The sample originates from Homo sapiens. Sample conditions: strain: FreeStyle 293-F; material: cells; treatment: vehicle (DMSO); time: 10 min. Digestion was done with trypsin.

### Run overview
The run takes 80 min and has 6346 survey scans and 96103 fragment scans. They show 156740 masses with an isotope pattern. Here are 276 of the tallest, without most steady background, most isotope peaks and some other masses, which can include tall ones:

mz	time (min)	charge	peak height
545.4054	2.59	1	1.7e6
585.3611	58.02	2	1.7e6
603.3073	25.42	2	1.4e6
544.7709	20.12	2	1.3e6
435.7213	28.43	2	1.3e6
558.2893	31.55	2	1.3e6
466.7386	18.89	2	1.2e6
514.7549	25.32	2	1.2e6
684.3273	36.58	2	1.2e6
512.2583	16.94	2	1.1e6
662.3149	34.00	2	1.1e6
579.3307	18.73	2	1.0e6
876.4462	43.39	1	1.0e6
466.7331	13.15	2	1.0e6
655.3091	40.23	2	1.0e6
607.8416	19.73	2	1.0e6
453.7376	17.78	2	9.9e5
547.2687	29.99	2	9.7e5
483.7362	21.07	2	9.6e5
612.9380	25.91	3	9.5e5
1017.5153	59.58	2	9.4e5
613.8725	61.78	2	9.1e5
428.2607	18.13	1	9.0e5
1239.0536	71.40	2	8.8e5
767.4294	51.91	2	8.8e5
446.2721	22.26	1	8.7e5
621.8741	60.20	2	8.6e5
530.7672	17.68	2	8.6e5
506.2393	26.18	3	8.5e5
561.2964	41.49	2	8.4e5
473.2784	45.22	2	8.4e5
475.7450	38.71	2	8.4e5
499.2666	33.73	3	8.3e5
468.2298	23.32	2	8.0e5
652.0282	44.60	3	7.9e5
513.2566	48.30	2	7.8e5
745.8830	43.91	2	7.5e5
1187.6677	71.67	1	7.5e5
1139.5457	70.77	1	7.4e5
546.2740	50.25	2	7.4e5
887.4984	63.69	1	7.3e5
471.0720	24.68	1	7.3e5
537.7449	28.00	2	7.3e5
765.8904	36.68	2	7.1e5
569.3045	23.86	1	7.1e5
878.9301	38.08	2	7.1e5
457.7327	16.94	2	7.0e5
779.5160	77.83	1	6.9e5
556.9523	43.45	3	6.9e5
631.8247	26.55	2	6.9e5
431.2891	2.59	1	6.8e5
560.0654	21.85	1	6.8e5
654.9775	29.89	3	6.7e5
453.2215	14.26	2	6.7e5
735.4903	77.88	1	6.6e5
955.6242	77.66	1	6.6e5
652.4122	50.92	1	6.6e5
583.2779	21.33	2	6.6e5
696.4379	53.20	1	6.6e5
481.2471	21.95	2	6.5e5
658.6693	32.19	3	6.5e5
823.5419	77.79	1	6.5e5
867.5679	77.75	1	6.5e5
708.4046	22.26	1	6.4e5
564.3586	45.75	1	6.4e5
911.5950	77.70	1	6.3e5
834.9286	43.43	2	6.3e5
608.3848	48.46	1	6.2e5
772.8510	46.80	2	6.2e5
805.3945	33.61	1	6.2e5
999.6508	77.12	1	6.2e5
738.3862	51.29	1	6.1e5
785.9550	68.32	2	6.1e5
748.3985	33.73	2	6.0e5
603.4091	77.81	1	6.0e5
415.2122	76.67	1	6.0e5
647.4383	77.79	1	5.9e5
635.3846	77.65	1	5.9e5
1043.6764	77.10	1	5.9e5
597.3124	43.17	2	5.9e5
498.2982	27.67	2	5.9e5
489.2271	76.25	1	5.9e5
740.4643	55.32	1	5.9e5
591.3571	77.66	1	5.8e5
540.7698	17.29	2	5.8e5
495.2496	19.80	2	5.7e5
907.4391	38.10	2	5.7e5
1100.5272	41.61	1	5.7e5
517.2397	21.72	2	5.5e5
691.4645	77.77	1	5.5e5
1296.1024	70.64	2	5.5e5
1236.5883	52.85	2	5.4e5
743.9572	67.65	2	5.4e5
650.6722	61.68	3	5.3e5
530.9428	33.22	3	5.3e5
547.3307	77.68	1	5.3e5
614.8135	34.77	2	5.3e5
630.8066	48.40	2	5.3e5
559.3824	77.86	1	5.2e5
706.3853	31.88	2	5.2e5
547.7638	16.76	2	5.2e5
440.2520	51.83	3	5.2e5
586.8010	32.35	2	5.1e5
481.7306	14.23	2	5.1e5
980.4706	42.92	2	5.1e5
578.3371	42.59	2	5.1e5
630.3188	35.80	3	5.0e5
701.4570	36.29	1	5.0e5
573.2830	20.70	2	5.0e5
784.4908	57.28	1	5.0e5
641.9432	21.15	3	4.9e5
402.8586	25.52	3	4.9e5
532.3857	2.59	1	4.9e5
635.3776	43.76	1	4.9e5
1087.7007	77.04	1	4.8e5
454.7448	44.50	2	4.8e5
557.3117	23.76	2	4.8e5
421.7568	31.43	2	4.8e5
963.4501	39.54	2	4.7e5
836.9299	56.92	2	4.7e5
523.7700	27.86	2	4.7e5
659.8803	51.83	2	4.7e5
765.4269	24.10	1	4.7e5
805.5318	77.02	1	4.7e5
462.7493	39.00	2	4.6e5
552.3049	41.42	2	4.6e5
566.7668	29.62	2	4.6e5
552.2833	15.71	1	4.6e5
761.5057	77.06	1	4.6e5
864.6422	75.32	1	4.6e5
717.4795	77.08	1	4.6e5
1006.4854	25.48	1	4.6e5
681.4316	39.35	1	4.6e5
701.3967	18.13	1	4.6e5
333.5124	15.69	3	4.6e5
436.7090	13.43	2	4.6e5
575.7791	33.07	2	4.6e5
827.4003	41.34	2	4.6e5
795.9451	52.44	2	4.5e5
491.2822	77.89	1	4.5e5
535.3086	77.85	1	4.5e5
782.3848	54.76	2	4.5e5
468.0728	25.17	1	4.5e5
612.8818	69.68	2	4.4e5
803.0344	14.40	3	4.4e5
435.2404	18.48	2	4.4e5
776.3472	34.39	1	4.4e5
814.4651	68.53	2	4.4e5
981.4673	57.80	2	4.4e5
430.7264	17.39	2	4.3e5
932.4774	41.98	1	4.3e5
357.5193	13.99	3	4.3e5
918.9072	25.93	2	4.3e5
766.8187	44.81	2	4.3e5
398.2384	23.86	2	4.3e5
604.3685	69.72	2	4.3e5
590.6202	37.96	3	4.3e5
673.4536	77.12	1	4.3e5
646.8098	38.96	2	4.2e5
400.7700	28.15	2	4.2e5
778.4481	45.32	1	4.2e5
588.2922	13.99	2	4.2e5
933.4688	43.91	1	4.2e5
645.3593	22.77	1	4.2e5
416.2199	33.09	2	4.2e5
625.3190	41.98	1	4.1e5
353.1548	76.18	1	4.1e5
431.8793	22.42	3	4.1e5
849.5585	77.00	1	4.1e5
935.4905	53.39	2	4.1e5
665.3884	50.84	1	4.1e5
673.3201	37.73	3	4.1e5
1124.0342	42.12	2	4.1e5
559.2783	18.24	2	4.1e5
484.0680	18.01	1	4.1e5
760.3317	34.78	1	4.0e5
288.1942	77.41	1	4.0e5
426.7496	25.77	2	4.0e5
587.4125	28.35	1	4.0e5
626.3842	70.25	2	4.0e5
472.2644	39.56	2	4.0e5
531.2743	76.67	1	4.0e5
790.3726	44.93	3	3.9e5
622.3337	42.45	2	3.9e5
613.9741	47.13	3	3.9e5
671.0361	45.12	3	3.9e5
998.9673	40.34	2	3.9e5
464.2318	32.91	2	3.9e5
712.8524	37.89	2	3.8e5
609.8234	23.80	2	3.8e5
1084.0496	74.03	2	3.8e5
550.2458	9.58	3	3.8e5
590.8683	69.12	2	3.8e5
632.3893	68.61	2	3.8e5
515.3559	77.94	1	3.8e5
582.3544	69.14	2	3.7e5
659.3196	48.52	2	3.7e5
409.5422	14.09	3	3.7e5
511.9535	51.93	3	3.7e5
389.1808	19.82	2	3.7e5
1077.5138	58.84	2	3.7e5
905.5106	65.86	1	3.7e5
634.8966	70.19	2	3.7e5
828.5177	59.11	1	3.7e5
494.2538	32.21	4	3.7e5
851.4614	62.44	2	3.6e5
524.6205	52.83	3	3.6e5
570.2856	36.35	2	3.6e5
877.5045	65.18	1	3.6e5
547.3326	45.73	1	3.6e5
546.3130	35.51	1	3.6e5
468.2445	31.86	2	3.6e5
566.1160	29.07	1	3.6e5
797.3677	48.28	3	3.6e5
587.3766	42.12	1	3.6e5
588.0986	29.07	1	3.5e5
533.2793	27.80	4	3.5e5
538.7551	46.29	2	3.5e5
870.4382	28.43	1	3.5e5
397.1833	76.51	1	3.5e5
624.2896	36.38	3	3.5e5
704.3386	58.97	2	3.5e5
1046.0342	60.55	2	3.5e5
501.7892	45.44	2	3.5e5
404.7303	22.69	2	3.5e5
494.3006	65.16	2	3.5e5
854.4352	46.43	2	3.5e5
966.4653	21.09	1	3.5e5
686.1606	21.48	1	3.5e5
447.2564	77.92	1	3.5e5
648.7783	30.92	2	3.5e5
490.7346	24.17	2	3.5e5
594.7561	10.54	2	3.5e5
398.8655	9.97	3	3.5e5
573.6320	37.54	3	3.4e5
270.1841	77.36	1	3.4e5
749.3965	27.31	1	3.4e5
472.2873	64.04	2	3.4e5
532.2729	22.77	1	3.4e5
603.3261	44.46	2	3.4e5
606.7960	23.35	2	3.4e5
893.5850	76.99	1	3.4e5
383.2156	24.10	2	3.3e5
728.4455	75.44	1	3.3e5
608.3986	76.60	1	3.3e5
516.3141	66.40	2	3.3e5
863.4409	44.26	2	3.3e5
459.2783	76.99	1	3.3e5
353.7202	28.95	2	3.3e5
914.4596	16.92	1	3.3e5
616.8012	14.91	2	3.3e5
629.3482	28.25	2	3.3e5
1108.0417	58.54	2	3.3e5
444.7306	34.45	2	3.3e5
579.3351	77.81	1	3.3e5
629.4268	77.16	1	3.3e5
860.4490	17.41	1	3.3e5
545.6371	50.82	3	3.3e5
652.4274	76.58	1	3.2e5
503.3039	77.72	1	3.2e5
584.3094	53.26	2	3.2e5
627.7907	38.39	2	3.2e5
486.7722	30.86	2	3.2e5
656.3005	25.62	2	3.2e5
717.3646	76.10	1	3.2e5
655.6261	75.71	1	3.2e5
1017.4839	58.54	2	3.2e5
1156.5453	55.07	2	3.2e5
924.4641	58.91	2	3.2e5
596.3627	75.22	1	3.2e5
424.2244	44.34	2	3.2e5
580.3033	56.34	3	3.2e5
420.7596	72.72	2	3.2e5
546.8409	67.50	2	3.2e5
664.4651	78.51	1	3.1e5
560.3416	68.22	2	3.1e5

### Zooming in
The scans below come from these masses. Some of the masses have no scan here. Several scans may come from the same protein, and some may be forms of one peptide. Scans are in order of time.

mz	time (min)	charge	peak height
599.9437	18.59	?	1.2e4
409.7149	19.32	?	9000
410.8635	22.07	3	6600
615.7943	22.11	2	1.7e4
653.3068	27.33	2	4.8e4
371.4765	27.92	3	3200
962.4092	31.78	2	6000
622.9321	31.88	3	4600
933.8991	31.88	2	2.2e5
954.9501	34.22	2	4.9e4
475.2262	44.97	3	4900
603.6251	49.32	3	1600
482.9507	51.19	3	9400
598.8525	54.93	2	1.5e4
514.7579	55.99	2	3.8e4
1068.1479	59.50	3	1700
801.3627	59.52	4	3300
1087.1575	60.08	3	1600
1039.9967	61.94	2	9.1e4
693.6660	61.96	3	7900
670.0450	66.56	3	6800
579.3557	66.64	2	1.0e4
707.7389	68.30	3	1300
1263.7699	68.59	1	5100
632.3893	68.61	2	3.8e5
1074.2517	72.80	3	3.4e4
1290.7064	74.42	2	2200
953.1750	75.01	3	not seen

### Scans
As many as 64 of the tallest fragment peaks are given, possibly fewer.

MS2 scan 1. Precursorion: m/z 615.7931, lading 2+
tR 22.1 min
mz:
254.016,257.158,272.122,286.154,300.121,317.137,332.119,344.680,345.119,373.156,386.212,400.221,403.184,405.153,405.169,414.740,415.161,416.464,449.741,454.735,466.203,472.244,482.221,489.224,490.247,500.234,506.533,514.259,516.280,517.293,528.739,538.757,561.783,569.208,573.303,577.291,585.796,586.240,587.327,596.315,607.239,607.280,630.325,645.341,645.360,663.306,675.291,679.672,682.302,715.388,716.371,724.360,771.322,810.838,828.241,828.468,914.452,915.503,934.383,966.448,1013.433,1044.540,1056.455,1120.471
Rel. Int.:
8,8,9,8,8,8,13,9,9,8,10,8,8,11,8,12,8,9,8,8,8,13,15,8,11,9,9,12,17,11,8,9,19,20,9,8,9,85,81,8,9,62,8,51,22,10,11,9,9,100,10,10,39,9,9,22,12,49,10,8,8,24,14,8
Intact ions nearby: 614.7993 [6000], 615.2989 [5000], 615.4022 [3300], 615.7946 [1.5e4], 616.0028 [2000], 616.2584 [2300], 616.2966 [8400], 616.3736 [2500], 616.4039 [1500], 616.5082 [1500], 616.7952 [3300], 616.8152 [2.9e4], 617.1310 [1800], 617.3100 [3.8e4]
Proposed peptide: RC(+57.02)GPDGQWVR [90%]
From: Glucagon receptor (GCGR, P47871)
Assigned peaks: 257.158 = y2-NH3; 317.137 = b2; 528.739 = b9(2+); 569.208 = b5-NH3; 586.240 = b5; 607.280 = p-NH3(2+); 645.341 = y5; 771.322 = b7; 914.452 = y8; 1056.455 = b9

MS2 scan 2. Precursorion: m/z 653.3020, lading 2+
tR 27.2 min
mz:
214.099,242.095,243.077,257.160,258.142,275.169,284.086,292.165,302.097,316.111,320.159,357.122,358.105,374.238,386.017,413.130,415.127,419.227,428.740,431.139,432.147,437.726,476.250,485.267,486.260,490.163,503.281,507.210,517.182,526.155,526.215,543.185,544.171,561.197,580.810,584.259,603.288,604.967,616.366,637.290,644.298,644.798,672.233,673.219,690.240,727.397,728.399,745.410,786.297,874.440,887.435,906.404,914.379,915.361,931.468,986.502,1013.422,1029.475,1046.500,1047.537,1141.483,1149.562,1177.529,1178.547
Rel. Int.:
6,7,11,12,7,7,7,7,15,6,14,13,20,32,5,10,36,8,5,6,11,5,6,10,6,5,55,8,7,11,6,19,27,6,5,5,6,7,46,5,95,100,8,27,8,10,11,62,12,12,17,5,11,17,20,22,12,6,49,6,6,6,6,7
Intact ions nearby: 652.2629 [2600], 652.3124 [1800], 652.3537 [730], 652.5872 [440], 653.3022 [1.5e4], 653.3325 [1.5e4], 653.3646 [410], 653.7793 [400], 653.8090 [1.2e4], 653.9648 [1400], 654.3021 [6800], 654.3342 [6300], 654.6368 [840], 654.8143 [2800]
Proposed peptide: QMDGEEIEVQK [99%]
From: Glucagon receptor (GCGR, P47871)
Assigned peaks: 242.095 = b2-H2O; 243.077 = b2-NH3; 257.160 = y2-H2O; 258.142 = y2-NH3; 275.169 = y2; 284.086 = internal-DGE-H2O; 302.097 = internal-DGE; 316.111 = internal-GEE; 357.122 = b3-H2O; 358.105 = b3-NH3; 374.238 = y3; 415.127 = b4-NH3; 431.139 = internal-DGEE; 432.147 = b4; 437.726 = y7(2+); 485.267 = y4-H2O; 486.260 = y4-NH3; 503.281 = y4; 543.185 = b5-H2O; 544.171 = b5-NH3; 561.197 = b5; 616.366 = y5; 644.298 = p-H2O(2+); 644.798 = p-NH3(2+); 672.233 = b6-H2O; 673.219 = b6-NH3; 690.240 = b6; 727.397 = y6-H2O; 745.410 = y6; 786.297 = b7-NH3; 874.440 = y7; 931.468 = y8; 1013.422 = b9-H2O; 1029.475 = y9-NH3; 1046.500 = y9; 1141.483 = b10-H2O; 1177.529 = y10

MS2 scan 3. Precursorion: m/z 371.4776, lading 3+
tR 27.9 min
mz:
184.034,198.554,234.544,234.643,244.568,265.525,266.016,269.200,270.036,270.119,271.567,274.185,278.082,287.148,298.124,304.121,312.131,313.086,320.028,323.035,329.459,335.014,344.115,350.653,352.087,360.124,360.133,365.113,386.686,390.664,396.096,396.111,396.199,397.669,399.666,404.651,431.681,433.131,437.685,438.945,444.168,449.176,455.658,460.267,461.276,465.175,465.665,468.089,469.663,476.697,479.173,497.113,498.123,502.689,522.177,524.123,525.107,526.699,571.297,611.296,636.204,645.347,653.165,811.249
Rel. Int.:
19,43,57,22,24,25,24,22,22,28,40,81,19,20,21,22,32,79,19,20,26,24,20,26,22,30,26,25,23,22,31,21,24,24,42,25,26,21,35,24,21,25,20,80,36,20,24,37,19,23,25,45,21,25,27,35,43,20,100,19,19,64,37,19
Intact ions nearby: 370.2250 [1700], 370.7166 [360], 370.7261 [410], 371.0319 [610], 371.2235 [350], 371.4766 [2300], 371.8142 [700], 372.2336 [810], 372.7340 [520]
Against scan 1, this peptide measures about 118.16 Da lighter. Shared peaks include scan 1's y5. Moved by the same mass: that scan's b5 to 468.089 (b4 here), b7 to 653.165 (b6 here).
Proposed peptide: C(+57.02)GPDGQWVR, carrying a calcium ion in place of two protons (+37.947 Da) at an undetermined site [90%]
From: Glucagon receptor (GCGR, P47871)
Assigned peaks: 274.185 = y2; 390.664 = y6-H2O(2+); 399.666 = y6(2+); 460.267 = y3; 468.089 = b4; 476.697 = y8(2+); 497.113 = a5; 525.107 = b5; 571.297 = y4-NH3; 645.347 = y5; 653.165 = b6

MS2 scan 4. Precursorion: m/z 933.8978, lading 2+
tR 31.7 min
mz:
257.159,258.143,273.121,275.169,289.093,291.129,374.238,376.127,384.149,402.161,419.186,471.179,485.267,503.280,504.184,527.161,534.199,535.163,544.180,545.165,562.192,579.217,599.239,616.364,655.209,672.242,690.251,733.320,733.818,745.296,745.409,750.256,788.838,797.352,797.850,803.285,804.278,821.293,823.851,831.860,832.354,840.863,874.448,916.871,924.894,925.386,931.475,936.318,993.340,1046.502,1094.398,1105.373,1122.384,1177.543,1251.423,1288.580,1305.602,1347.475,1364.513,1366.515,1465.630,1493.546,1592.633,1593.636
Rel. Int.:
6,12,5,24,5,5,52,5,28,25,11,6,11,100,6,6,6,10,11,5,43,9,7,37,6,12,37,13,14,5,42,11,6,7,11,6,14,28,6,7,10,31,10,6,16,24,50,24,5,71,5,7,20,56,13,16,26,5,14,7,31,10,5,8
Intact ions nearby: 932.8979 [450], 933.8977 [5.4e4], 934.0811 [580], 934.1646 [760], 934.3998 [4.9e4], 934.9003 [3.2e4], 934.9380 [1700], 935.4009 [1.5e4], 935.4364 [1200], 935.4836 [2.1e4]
Compared with scan 2, this peptide measures about 561.19 Da heavier. The peaks in common include that scan's y3, y4, y5, y6, y7, y8, y9 and y10. Moved by the same mass: scan 2's b4 to 993.340 (b9 here), b5 to 1122.384 (b10 here), b6 to 1251.423 (b11 here).
Proposed peptide: DASQC(+57.02)QMDGEEIEVQK [99%]
From: Glucagon receptor (GCGR, P47871)
Assigned peaks: 257.159 = y2-H2O; 258.143 = y2-NH3; 275.169 = y2; 374.238 = y3; 376.127 = internal-SQC(+57.02); 384.149 = b4-H2O; 402.161 = b4; 485.267 = y4-H2O; 503.280 = y4; 504.184 = internal-SQC(+57.02)Q; 534.199 = a5; 535.163 = internal-C(+57.02)QMD; 544.180 = b5-H2O; 545.165 = b5-NH3; 562.192 = b5; 616.364 = y5; 672.242 = b6-H2O; 690.251 = b6; 733.320 = y12(2+); 733.818 = y12(2+)+i; 745.409 = y6; 788.838 = y13-NH3(2+); 797.352 = y13(2+); 797.850 = y13(2+)+i; 803.285 = b7-H2O; 804.278 = b7-NH3; 821.293 = b7; 831.860 = y14-H2O(2+); 832.354 = y14-NH3(2+); 840.863 = y14(2+); 874.448 = y7; 924.894 = p-H2O(2+); 925.386 = p-NH3(2+); 931.475 = y8; 936.318 = b8; 993.340 = b9; 1046.502 = y9; 1122.384 = b10; 1177.543 = y10; 1251.423 = b11; 1288.580 = y11-NH3; 1305.602 = y11; 1347.475 = b12-NH3; 1364.513 = b12; 1465.630 = y12; 1493.546 = b13; 1592.633 = b14; 1593.636 = b14+i

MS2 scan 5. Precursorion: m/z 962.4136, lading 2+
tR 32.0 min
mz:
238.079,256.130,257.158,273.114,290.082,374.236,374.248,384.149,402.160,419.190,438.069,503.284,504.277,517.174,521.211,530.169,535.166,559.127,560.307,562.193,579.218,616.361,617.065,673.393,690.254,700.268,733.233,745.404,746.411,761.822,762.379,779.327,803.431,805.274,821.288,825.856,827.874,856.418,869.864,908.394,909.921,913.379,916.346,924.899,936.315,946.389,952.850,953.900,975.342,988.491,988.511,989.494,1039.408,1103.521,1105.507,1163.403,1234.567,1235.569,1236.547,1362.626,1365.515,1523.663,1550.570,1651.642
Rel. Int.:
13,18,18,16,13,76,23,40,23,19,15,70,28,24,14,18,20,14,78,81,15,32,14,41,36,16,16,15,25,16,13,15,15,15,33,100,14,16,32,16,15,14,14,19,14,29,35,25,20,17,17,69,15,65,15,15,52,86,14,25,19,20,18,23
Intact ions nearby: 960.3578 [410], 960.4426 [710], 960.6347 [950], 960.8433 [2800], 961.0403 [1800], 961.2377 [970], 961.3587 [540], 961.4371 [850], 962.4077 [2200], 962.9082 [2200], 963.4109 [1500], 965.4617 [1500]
Against scan 4, the neutral mass is about 57.03 Da heavier. Shared peaks include that scan's b5, b6, b7, b8, y3, y4, y5 and y6. Shifted by that mass: that scan's b13 to 1550.570, y8 to 988.491, y9 to 1103.521, y10 to 1234.567, y11 to 1362.626.
Proposed peptide: DASQC(+57.02)QMDGE(+57.02)EIEVQK [65%]
From: Glucagon receptor (GCGR, P47871), if the peptide is right
Assigned peaks: 257.158 = y2-H2O; 374.236 = y3; 384.149 = b4-H2O; 402.160 = b4; 503.284 = y4; 535.166 = internal-C(+57.02)QMD; 562.193 = b5; 616.361 = y5; 690.254 = b6; 745.404 = y6; 761.822 = y12(2+); 821.288 = b7; 825.856 = y13(2+); 936.315 = b8; 953.900 = p-NH3(2+); 975.342 = b9-H2O; 988.491 = y8; 1103.521 = y9; 1234.567 = y10; 1362.626 = y11; 1550.570 = b13

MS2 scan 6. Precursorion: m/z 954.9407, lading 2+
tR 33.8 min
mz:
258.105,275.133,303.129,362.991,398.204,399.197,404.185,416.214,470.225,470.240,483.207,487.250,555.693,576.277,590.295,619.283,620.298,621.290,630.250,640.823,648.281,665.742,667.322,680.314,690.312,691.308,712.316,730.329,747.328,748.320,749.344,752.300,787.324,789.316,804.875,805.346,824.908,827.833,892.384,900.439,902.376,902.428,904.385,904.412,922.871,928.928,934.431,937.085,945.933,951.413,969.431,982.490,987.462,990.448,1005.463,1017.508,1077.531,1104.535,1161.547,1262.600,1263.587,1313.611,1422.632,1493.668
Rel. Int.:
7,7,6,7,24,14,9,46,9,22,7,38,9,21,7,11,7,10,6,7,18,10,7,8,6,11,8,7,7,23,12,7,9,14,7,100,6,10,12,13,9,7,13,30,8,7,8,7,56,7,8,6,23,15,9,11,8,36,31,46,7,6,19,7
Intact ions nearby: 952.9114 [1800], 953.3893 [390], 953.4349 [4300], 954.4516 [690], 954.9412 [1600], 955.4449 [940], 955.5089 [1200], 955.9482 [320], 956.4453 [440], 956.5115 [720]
Proposed peptide: not identified

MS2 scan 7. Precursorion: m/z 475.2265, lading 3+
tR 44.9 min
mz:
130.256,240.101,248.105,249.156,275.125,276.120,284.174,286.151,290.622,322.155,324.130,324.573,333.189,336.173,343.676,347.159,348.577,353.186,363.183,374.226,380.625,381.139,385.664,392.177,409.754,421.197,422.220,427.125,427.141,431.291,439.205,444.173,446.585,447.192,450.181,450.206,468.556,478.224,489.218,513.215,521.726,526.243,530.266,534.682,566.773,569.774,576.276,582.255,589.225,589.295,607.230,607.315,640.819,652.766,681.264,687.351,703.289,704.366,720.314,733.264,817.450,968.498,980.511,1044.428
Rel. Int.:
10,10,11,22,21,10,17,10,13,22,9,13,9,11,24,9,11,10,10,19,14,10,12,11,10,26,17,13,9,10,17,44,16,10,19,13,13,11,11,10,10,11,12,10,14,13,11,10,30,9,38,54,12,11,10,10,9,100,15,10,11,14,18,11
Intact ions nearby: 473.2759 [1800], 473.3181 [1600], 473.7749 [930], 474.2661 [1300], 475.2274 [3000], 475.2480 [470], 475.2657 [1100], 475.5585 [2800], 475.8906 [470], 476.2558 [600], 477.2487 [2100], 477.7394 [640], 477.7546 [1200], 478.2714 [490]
Proposed peptide: C(+57.02)PWYLPWHHK [99%]
From: Glucagon receptor (GCGR, P47871)
Assigned peaks: 284.174 = y2; 421.197 = internal-PWH; 444.173 = b3; 589.225 = b4-H2O; 607.230 = b4; 607.315 = y4; 704.366 = y5; 720.314 = b5; 817.450 = y6; 980.511 = y7

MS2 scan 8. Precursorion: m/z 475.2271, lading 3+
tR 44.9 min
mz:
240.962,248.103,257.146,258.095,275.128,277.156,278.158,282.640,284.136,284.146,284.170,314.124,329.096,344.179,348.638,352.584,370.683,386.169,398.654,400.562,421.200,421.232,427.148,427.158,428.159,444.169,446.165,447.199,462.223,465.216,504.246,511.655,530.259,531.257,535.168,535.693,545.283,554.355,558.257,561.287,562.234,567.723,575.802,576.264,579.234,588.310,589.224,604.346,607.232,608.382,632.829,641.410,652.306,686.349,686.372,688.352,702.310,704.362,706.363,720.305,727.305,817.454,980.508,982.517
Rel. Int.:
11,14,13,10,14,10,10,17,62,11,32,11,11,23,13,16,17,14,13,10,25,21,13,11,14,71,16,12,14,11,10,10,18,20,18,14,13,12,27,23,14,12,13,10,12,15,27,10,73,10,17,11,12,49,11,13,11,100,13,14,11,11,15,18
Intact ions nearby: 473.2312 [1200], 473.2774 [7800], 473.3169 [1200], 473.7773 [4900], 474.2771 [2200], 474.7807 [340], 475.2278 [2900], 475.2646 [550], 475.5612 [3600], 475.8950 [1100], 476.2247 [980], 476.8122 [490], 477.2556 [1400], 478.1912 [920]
The same precursor as scan 7 and at about the same time. The peaks in common include scan 7's b3, b4, b5, y2, y5, y6 and y7.
Proposed peptide: C(+57.02)PWYLPWHHK [99%]
From: Glucagon receptor (GCGR, P47871)
Assigned peaks: 258.095 = b2; 284.170 = y2; 421.200 = internal-PWH; 421.232 = y3; 444.169 = b3; 447.199 = internal-PWY; 558.257 = internal-PWHH; 579.234 = a4; 589.224 = b4-H2O; 607.232 = b4; 702.310 = b5-H2O; 704.362 = y5; 720.305 = b5; 817.454 = y6; 980.508 = y7

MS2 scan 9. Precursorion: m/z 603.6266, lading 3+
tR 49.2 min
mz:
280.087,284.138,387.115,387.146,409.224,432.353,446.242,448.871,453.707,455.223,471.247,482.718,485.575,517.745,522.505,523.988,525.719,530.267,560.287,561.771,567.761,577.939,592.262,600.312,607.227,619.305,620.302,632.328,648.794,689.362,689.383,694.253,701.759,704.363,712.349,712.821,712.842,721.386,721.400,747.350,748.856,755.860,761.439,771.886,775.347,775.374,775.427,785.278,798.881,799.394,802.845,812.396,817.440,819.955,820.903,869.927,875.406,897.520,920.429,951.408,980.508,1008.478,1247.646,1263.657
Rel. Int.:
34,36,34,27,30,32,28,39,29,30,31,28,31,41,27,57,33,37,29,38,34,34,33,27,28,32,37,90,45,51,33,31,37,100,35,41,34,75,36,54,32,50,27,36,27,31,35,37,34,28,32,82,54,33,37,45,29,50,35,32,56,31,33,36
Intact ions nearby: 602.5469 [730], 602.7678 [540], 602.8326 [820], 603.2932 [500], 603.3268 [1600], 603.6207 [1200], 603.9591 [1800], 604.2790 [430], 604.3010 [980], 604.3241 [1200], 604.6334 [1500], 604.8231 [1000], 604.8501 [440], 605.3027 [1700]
Against scan 8, the neutral mass is about 385.20 Da heavier. Recurring here: scan 8's y5, y6 and y7.
Proposed peptide: ANISC(+57.02)PWYLPWHHK [99%]
From: Glucagon receptor (GCGR, P47871)
Assigned peaks: 409.224 = y6(2+); 560.287 = internal-PWYL; 632.328 = y9(2+); 704.363 = y5; 712.349 = y10(2+); 747.350 = y11-NH3(2+); 755.860 = y11(2+); 812.396 = y12(2+); 817.440 = y6; 980.508 = y7; 1263.657 = y9

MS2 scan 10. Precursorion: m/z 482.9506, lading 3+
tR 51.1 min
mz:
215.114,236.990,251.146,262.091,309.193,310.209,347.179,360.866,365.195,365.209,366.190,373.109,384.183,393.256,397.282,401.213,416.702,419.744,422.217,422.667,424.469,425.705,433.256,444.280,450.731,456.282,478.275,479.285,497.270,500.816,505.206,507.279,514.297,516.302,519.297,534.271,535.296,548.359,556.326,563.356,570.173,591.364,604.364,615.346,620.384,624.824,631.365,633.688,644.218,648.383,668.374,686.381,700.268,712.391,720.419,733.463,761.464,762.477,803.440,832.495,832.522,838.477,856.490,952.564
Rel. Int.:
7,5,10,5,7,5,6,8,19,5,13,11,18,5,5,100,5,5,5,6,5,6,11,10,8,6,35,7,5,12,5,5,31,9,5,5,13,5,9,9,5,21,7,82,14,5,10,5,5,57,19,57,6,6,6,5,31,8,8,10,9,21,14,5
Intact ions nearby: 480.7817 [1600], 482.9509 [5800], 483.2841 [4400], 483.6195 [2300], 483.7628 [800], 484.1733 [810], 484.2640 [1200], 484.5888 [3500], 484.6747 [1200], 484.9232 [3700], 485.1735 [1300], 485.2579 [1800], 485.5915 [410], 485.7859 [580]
Proposed peptide: LHNLLGLATLPER [99%]
From: Glucagon receptor (GCGR, P47871)
Assigned peaks: 251.146 = b2; 347.179 = b3-H2O; 365.195 = b3; 384.183 = y3-NH3; 397.282 = internal-LLGL; 401.213 = y3; 419.744 = y8-H2O(2+); 478.275 = b4; 497.270 = y4-NH3; 514.297 = y4; 591.364 = b5; 615.346 = y5; 620.384 = a6; 631.365 = b6-NH3; 648.383 = b6; 668.374 = y6-H2O; 686.381 = y6; 761.464 = b7; 832.495 = b8; 838.477 = y8-H2O; 856.490 = y8

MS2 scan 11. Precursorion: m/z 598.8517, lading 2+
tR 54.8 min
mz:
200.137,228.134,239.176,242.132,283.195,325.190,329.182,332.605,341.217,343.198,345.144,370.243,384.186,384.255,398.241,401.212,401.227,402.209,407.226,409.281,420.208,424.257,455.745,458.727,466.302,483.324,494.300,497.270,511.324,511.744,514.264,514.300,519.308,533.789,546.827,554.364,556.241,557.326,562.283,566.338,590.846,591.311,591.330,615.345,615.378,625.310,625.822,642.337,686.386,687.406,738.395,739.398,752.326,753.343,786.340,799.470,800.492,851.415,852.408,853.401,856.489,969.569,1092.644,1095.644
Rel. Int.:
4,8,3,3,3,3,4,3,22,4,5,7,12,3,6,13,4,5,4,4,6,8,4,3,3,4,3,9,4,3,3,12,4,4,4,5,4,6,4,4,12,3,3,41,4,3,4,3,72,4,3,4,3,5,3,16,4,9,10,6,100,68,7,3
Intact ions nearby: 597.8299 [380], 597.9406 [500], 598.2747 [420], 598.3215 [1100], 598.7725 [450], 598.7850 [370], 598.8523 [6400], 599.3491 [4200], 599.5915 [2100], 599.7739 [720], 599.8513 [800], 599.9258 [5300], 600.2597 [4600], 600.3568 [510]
Against scan 10, this peptide measures about 250.14 Da lighter. Shared peaks include that scan's y3, y4, y5, y6 and y8. Shifted by that mass: scan 10's b4 to 228.134 (b2 here), b5 to 341.217 (b3 here), b6 to 398.241 (b4 here), b7 to 511.324 (b5 here).
Proposed peptide: NLLGLATLPER [99%]
From: Glucagon receptor (GCGR, P47871)
Assigned peaks: 200.137 = a2; 228.134 = b2; 341.217 = b3; 343.198 = internal-GLAT; 370.243 = a4; 384.186 = y3-NH3; 398.241 = b4; 401.212 = y3; 494.300 = b5-NH3; 497.270 = y4-NH3; 511.324 = b5; 514.300 = y4; 615.345 = y5; 686.386 = y6; 799.470 = y7; 856.489 = y8; 969.569 = y9

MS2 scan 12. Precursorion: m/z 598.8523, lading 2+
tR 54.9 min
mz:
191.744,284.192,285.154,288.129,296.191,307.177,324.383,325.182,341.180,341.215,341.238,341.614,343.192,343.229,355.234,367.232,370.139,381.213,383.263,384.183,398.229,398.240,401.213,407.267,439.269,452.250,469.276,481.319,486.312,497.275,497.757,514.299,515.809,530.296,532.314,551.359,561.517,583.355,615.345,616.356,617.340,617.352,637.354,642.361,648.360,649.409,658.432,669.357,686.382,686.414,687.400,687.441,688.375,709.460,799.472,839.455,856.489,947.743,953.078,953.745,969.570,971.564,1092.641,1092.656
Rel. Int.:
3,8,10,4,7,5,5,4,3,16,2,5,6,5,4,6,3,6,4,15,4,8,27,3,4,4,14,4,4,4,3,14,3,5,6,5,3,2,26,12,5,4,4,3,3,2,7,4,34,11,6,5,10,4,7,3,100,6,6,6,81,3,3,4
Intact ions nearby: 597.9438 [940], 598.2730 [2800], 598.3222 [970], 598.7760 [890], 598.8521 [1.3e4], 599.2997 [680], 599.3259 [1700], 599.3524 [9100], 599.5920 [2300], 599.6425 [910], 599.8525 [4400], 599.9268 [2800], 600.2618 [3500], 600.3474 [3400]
The same precursor as scan 11 and at about the same time. Recurring here: scan 11's b4, y3, y4, y5, y6, y7, y8 and y9.
Proposed peptide: NLLGLATLPER [99%]
From: Glucagon receptor (GCGR, P47871)
Assigned peaks: 341.215 = b3; 355.234 = internal-LGLA; 381.213 = b4-NH3; 384.183 = y3-NH3; 398.240 = b4; 401.213 = y3; 497.275 = y4-NH3; 514.299 = y4; 615.345 = y5; 669.357 = y6-NH3; 686.382 = y6; 799.472 = y7; 839.455 = y8-NH3; 856.489 = y8; 969.570 = y9

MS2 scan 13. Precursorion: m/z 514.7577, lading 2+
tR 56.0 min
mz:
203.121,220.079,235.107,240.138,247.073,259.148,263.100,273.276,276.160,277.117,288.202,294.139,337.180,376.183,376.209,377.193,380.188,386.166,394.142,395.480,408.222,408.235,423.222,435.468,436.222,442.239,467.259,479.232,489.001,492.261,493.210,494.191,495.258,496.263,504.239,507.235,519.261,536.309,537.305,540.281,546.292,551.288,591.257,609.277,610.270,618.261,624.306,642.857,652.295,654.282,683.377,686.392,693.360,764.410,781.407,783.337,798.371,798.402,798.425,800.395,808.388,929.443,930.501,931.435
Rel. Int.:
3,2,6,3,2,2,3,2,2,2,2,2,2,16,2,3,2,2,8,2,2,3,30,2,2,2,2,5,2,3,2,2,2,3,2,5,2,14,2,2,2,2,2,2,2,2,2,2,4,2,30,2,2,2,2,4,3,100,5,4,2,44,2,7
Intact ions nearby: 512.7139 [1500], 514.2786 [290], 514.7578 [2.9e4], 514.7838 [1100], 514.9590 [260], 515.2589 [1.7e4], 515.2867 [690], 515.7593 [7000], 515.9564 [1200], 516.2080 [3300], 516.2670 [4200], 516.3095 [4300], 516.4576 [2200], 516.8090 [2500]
Proposed peptide: VMDFLFEK [99%]
From: Glucagon receptor (GCGR, P47871)
Assigned peaks: 203.121 = a2; 235.107 = internal-DF-CO; 247.073 = internal-MD; 263.100 = internal-DF; 276.160 = y2; 277.117 = internal-FE; 394.142 = internal-MDF; 423.222 = y3; 493.210 = b4; 536.309 = y4; 683.377 = y5; 798.402 = y6; 929.443 = y7

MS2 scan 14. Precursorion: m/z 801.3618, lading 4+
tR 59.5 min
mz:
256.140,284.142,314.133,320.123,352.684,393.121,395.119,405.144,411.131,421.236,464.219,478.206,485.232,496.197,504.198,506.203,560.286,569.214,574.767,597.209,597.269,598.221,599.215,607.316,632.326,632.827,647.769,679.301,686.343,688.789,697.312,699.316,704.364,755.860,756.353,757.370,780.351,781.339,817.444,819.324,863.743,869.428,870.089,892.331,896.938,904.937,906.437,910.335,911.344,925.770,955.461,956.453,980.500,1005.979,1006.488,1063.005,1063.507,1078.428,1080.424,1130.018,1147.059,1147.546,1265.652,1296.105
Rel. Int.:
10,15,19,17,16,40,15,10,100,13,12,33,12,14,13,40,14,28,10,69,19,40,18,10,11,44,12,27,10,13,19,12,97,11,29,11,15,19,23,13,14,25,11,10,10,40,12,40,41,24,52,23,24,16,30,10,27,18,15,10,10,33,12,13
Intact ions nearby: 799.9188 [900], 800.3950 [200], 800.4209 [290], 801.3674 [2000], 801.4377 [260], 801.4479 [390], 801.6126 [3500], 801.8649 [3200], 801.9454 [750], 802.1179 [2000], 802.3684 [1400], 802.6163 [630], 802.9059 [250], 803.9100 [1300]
Compared with scan 9, the neutral mass is about 1393.56 Da heavier. Shared peaks include scan 9's y5, y6, y7, y9(2+) and y11(2+).
Proposed peptide: YSC(+57.02)WPDTPANTTANISC(+57.02)PWYLPWHHK [99%]
From: Glucagon receptor (GCGR, P47871)
Assigned peaks: 284.142 = internal-WP; 314.133 = internal-PDT; 352.684 = y5(2+); 393.121 = b3-H2O; 411.131 = b3; 421.236 = y3; 485.232 = internal-PANTT; 560.286 = internal-PWYL; 569.214 = a4; 597.209 = b4; 607.316 = y4; 632.326 = y9(2+); 704.364 = y5; 755.860 = y11(2+); 817.444 = y6; 869.428 = y13(2+); 892.331 = b7-H2O; 904.937 = y14(2+); 910.335 = b7; 911.344 = b7+i; 955.461 = y15(2+); 980.500 = y7; 1005.979 = y16(2+); 1006.488 = y16(2+)+i; 1063.005 = y17(2+); 1078.428 = b9; 1147.059 = y19(2+)

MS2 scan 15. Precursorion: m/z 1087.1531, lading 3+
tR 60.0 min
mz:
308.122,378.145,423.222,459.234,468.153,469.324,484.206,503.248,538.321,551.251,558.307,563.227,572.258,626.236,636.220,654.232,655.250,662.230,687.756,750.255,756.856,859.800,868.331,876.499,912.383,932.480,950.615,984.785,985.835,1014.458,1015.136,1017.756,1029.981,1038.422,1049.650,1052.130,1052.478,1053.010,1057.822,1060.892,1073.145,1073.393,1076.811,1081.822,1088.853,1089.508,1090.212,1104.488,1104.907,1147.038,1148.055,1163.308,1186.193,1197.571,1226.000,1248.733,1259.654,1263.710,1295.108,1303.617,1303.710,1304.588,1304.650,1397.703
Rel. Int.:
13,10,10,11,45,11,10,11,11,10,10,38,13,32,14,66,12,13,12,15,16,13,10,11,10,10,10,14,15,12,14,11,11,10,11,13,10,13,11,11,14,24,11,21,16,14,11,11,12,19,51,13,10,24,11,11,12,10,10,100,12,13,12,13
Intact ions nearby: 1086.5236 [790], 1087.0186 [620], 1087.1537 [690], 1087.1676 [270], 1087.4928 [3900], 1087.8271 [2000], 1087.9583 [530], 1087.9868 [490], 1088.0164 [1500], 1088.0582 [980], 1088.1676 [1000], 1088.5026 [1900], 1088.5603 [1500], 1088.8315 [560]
Proposed peptide: (+57.02)-YSC(+57.02)WPDTPANTTANISC(+57.02)PWYLPWHHK [35%]
From: Glucagon receptor (GCGR, P47871), if the peptide is right
Assigned peaks: 308.122 = b2; 468.153 = b3; 626.236 = a4; 636.220 = b4-H2O; 654.232 = b4; 984.785 = y24(3+); 1089.508 = y18-H2O(2+); 1147.038 = y19(2+); 1197.571 = y20(2+); 1295.108 = y22-NH3(2+); 1303.617 = y22(2+)

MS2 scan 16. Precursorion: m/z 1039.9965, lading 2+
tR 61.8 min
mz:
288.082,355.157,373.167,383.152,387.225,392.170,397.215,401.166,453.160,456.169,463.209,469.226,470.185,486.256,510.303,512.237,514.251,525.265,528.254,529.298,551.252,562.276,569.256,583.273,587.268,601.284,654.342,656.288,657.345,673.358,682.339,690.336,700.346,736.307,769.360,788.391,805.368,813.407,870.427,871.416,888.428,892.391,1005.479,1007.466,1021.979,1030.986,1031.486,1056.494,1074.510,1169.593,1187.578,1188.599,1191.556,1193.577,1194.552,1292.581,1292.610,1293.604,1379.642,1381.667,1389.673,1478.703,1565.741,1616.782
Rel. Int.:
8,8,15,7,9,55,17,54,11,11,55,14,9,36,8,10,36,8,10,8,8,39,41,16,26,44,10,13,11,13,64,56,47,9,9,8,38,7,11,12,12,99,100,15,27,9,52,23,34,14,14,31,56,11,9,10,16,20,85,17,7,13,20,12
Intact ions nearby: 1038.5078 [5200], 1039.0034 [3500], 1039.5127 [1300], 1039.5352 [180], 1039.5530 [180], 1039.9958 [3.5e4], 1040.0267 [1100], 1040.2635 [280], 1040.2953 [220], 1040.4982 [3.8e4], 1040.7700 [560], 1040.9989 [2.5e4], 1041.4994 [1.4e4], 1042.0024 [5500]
Proposed peptide: IGDDLSVSTWLSDGAVAGC(+57.02)R [99%]
From: Glucagon receptor (GCGR, P47871)
Assigned peaks: 288.082 = internal-GDD; 383.152 = b4-H2O; 387.225 = internal-LSVS; 392.170 = y3; 401.166 = b4; 463.209 = y4; 486.256 = a5; 514.251 = b5; 562.276 = y5; 583.273 = b6-H2O; 601.284 = b6; 682.339 = b7-H2O; 690.336 = y7; 700.346 = b7; 805.368 = y8; 870.427 = b9-H2O; 888.428 = b9; 892.391 = y9; 1005.479 = y10; 1030.986 = p-H2O(2+); 1031.486 = p-NH3(2+); 1056.494 = b10-H2O; 1074.510 = b10; 1169.593 = b11-H2O; 1191.556 = y11; 1292.610 = y12; 1293.604 = y12+i; 1379.642 = y13; 1478.703 = y14; 1565.741 = y15; 1616.782 = b16

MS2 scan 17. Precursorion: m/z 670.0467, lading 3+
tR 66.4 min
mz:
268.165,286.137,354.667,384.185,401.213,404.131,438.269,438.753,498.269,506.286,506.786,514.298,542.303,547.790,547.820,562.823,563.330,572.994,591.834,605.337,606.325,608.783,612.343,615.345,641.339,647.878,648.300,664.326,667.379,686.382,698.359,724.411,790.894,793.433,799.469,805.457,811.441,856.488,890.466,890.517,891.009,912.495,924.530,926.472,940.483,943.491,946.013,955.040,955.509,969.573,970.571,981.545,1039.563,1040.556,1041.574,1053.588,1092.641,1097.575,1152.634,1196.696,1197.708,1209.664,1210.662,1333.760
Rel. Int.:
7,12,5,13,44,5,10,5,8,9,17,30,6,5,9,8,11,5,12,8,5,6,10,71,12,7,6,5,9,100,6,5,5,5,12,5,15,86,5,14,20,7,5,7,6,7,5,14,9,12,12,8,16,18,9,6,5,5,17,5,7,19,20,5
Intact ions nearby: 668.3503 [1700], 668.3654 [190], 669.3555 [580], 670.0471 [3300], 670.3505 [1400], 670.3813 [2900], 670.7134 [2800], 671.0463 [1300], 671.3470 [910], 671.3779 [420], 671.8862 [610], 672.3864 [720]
Against scan 10, this peptide measures about 561.29 Da heavier. Recurring here: that scan's y3, y4, y5, y6 and y8. Moved by the same mass: scan 10's b3 to 926.472 (b8 here), b4 to 1039.563 (b9 here), b5 to 1152.634 (b10 here), b6 to 1209.664 (b11 here).
Proposed peptide: VEGLYLHNLLGLATLPER [99%]
From: Glucagon receptor (GCGR, P47871)
Assigned peaks: 286.137 = b3; 384.185 = y3-NH3; 401.213 = y3; 514.298 = y4; 605.337 = b11(2+); 615.345 = y5; 667.379 = y12(2+); 686.382 = y6; 799.469 = y7; 805.457 = y14(2+); 856.488 = y8; 890.517 = y16(2+); 926.472 = b8; 955.040 = y17(2+); 969.573 = y9; 970.571 = y9+i; 1039.563 = b9; 1152.634 = b10; 1196.696 = y11; 1209.664 = b11; 1210.662 = b11+i; 1333.760 = y12

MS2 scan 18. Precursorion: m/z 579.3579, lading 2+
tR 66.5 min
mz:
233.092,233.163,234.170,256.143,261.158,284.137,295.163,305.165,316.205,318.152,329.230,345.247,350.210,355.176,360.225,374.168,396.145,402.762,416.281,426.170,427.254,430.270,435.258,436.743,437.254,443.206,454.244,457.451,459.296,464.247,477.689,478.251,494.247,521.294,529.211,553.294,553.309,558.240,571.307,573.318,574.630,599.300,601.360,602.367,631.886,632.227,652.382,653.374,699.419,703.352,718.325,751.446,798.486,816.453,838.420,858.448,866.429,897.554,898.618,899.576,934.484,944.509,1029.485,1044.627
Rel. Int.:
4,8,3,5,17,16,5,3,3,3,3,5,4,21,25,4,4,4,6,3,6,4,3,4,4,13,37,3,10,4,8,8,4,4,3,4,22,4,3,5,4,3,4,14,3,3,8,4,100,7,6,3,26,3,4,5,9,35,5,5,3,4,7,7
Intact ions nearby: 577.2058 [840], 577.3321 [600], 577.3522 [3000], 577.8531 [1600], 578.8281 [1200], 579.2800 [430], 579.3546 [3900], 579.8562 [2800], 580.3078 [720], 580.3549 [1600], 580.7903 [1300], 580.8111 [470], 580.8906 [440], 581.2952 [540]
Proposed peptide: LFVVPWAVVK [99%]
From: Glucagon receptor (GCGR, P47871)
Assigned peaks: 233.163 = a2; 256.143 = internal-PW-CO; 261.158 = b2; 284.137 = internal-PW; 345.247 = y3; 350.210 = y6(2+); 355.176 = internal-PWA; 360.225 = b3; 416.281 = y4; 454.244 = internal-VPWA; 459.296 = b4; 553.309 = internal-PWAVV; 602.367 = y5; 699.419 = y6; 798.486 = y7; 897.554 = y8; 1044.627 = y9

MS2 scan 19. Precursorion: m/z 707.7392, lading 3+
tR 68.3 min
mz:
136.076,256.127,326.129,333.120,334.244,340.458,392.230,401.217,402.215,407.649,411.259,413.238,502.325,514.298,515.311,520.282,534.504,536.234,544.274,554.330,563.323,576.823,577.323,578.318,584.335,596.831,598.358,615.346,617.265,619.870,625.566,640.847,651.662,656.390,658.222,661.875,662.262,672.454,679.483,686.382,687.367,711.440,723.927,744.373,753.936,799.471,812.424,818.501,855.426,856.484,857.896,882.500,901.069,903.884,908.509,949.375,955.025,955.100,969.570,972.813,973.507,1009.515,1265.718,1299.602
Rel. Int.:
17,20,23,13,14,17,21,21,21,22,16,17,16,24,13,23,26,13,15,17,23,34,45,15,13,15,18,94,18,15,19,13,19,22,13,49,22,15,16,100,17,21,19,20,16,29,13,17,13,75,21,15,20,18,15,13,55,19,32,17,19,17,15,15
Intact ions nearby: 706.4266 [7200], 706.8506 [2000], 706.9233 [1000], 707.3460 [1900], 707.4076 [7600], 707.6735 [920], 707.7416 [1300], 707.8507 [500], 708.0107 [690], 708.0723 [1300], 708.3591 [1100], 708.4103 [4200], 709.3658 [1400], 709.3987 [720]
Relative to scan 17, the neutral mass is about 113.08 Da heavier. Shared peaks include scan 17's y3, y4, y5, y6, y7, y8, y9 and y17(2+). Moved by the same mass, divided by the ion's charge: that scan's b10 to 1265.718 (b11 here), b11(2+) to 661.875 (b12(2+) here), y12(2+) to 723.927 (y13(2+) here).
Proposed peptide: LVEGLYLHNLLGLATLPER [99%]
From: Glucagon receptor (GCGR, P47871)
Assigned peaks: 136.076 = imm Y; 401.217 = y3; 514.298 = y4; 520.282 = b9(2+); 576.823 = b10(2+); 577.323 = b10(2+)+i; 615.346 = y5; 661.875 = b12(2+); 686.382 = y6; 723.927 = y13(2+); 753.936 = b14(2+); 799.471 = y7; 856.484 = y8; 955.025 = y17(2+); 969.570 = y9; 1265.718 = b11

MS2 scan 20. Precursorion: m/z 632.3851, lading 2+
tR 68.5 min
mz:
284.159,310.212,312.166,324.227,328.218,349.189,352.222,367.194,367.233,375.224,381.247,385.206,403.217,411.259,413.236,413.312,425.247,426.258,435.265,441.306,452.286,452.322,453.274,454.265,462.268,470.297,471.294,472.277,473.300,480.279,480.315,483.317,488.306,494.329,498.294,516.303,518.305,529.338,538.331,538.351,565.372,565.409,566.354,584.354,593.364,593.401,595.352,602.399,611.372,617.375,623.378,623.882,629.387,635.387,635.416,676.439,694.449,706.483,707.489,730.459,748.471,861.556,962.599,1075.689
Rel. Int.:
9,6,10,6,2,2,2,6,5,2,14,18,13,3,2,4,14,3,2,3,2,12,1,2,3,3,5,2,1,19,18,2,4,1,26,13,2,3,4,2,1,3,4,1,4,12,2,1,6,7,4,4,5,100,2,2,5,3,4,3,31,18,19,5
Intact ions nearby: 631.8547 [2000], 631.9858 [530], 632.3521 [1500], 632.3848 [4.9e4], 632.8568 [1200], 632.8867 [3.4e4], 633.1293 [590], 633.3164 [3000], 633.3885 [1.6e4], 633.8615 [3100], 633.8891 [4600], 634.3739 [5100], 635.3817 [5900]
Proposed peptide: STLTLIPLLGVH [99%]
From: Glucagon receptor (GCGR, P47871)
Assigned peaks: 284.159 = b3-H2O; 312.166 = y3; 324.227 = internal-LIP; 375.224 = a4; 381.247 = internal-PLLG; 385.206 = b4-H2O; 403.217 = b4; 425.247 = y4; 441.306 = internal-LTLI; 480.315 = internal-PLLGV; 488.306 = a5; 498.294 = b5-H2O; 516.303 = b5; 529.338 = y10-H2O(2+); 538.331 = y5; 538.351 = y10(2+); 611.372 = b6-H2O; 623.378 = p-H2O(2+); 623.882 = p-NH3(2+); 629.387 = b6; 635.387 = y6; 748.471 = y7; 861.556 = y8; 962.599 = y9; 1075.689 = y10

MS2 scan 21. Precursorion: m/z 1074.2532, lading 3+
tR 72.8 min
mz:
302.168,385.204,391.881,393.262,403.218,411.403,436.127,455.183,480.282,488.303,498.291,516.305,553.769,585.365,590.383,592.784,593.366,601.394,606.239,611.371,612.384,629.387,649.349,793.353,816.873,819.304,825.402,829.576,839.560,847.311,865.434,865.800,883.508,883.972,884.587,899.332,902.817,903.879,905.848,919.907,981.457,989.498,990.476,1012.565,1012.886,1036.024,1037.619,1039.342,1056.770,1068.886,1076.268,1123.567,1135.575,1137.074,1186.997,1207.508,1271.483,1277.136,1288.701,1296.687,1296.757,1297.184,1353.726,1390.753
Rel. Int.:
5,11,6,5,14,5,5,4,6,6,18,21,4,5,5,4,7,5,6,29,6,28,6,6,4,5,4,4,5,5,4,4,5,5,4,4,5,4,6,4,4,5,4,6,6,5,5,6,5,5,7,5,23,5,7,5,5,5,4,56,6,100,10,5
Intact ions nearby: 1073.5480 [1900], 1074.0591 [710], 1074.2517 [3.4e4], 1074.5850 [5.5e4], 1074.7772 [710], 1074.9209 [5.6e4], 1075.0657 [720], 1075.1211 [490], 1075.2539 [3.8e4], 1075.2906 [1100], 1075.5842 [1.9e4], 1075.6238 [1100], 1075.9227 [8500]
Proposed peptide: STLTLIPLLGVHEVVFAFVTDEH(+57.02)AQGTLR [20%]; else STLTLIPLLGVHEVVFAFVTDE(+57.02)HAQGTLR [5%]; else STLTLIPLLGVH(+57.02)EVVFAFVTDEHAQGTLR [5%]
From: Glucagon receptor (GCGR, P47871), if the peptide is right
Assigned peaks for the leading candidate: 302.168 = b3; 385.204 = b4-H2O; 403.218 = b4; 498.291 = b5-H2O; 516.305 = b5; 592.784 = y10(2+); 601.394 = a6; 611.371 = b6-H2O; 629.387 = b6; 865.434 = y15-H2O(2+); 1288.701 = b23(2+); 1296.687 = y23(2+); 1297.184 = y23(2+)+i

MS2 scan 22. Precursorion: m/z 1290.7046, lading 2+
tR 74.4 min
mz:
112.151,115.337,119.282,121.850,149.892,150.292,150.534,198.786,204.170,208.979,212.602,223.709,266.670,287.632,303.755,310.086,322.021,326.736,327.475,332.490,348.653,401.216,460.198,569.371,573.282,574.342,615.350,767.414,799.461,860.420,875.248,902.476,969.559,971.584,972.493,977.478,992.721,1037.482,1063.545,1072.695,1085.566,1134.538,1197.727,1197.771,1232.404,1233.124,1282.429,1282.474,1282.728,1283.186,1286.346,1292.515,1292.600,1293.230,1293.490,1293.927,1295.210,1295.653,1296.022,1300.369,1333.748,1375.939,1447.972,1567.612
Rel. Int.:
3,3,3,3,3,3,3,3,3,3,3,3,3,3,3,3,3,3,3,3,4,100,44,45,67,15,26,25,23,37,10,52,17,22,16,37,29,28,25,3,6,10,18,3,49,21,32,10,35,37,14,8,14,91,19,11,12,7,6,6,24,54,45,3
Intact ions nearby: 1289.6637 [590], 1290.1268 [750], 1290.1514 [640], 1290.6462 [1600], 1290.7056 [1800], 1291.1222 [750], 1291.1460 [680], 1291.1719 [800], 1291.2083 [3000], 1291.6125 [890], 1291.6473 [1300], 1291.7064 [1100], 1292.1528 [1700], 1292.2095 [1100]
Proposed peptide: unassigned

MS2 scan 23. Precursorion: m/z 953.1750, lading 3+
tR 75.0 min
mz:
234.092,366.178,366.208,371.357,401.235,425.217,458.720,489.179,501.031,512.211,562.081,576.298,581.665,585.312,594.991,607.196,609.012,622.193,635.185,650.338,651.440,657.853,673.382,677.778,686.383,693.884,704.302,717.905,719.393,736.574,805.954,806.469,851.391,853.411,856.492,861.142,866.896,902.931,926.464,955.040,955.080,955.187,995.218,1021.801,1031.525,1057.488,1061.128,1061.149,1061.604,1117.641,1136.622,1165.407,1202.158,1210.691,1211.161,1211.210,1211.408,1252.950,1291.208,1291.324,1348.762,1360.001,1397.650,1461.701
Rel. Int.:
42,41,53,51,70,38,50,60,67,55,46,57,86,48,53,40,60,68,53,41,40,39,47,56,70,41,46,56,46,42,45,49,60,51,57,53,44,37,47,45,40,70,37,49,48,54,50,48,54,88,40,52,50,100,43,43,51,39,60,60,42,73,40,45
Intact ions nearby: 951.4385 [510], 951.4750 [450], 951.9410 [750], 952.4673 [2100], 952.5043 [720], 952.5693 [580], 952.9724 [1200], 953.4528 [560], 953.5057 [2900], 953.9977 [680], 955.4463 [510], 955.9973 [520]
Compared with scan 19, this peptide measures about 736.31 Da heavier. The peaks in common include scan 19's y6, y8 and y17(2+).
Proposed peptide: NYC(+57.02)WLLVEGLYLHNLLGLATLPER [60%]
From: Glucagon receptor (GCGR, P47871), if the peptide is right
Assigned peaks: 607.196 = b4-NH3; 686.383 = y6; 856.492 = y8; 955.040 = y17(2+); 1061.128 = y19(2+); 1117.641 = y20(2+); 1202.158 = y21-NH3(2+); 1210.691 = y21(2+)

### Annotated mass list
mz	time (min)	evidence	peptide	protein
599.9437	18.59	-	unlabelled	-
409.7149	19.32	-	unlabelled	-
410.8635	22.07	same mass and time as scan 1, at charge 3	RC(+57.02)GPDGQWVR	GCGR
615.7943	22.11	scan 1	RC(+57.02)GPDGQWVR	GCGR
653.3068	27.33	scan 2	QMDGEEIEVQK	GCGR
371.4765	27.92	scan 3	C(+57.02)GPDGQWVR with a calcium ion in place of two protons (+37.947 Da) (unlocalised)	GCGR
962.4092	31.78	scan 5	DASQC(+57.02)QMDGE(+57.02)EIEVQK (uncertain)	GCGR, if the peptide is right
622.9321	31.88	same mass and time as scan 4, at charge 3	DASQC(+57.02)QMDGEEIEVQK	GCGR
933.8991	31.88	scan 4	DASQC(+57.02)QMDGEEIEVQK	GCGR
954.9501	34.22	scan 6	unlabelled	-
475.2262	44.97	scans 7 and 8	C(+57.02)PWYLPWHHK	GCGR
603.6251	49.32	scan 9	ANISC(+57.02)PWYLPWHHK	GCGR
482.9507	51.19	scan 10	LHNLLGLATLPER	GCGR
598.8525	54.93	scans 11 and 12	NLLGLATLPER	GCGR
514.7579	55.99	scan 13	VMDFLFEK	GCGR
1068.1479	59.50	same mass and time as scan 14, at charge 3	YSC(+57.02)WPDTPANTTANISC(+57.02)PWYLPWHHK	GCGR
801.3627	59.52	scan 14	YSC(+57.02)WPDTPANTTANISC(+57.02)PWYLPWHHK	GCGR
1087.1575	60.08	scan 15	(+57.02)-YSC(+57.02)WPDTPANTTANISC(+57.02)PWYLPWHHK (only a guess)	GCGR, if the peptide is right
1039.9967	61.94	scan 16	IGDDLSVSTWLSDGAVAGC(+57.02)R	GCGR
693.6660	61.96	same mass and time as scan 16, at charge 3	IGDDLSVSTWLSDGAVAGC(+57.02)R	GCGR
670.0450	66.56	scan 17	VEGLYLHNLLGLATLPER	GCGR
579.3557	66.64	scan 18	LFVVPWAVVK	GCGR
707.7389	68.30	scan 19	LVEGLYLHNLLGLATLPER	GCGR
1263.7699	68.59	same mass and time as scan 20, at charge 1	STLTLIPLLGVH	GCGR
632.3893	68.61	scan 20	STLTLIPLLGVH	GCGR
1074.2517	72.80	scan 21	STLTLIPLLGVHEVVFAFVTDEH(+57.02)AQGTLR (only a guess)	GCGR, if the peptide is right
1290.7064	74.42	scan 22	unlabelled	-
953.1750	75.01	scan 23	NYC(+57.02)WLLVEGLYLHNLLGLATLPER (uncertain)	GCGR, if the peptide is right

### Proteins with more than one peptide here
- Scans 1, 2, 3, 4, 7, 8, 9, 10, 11, 12, 13, 14, 16, 17, 18, 19 and 20: 15 peptides of Glucagon receptor (GCGR, P47871). These scans cover residues 28-35, 65-90, 99-108, 117-132, 206-225, 243-261, 277-286 and 350-361 of its 477 residues. Scans 5, 15, 21 and 23 may belong here too.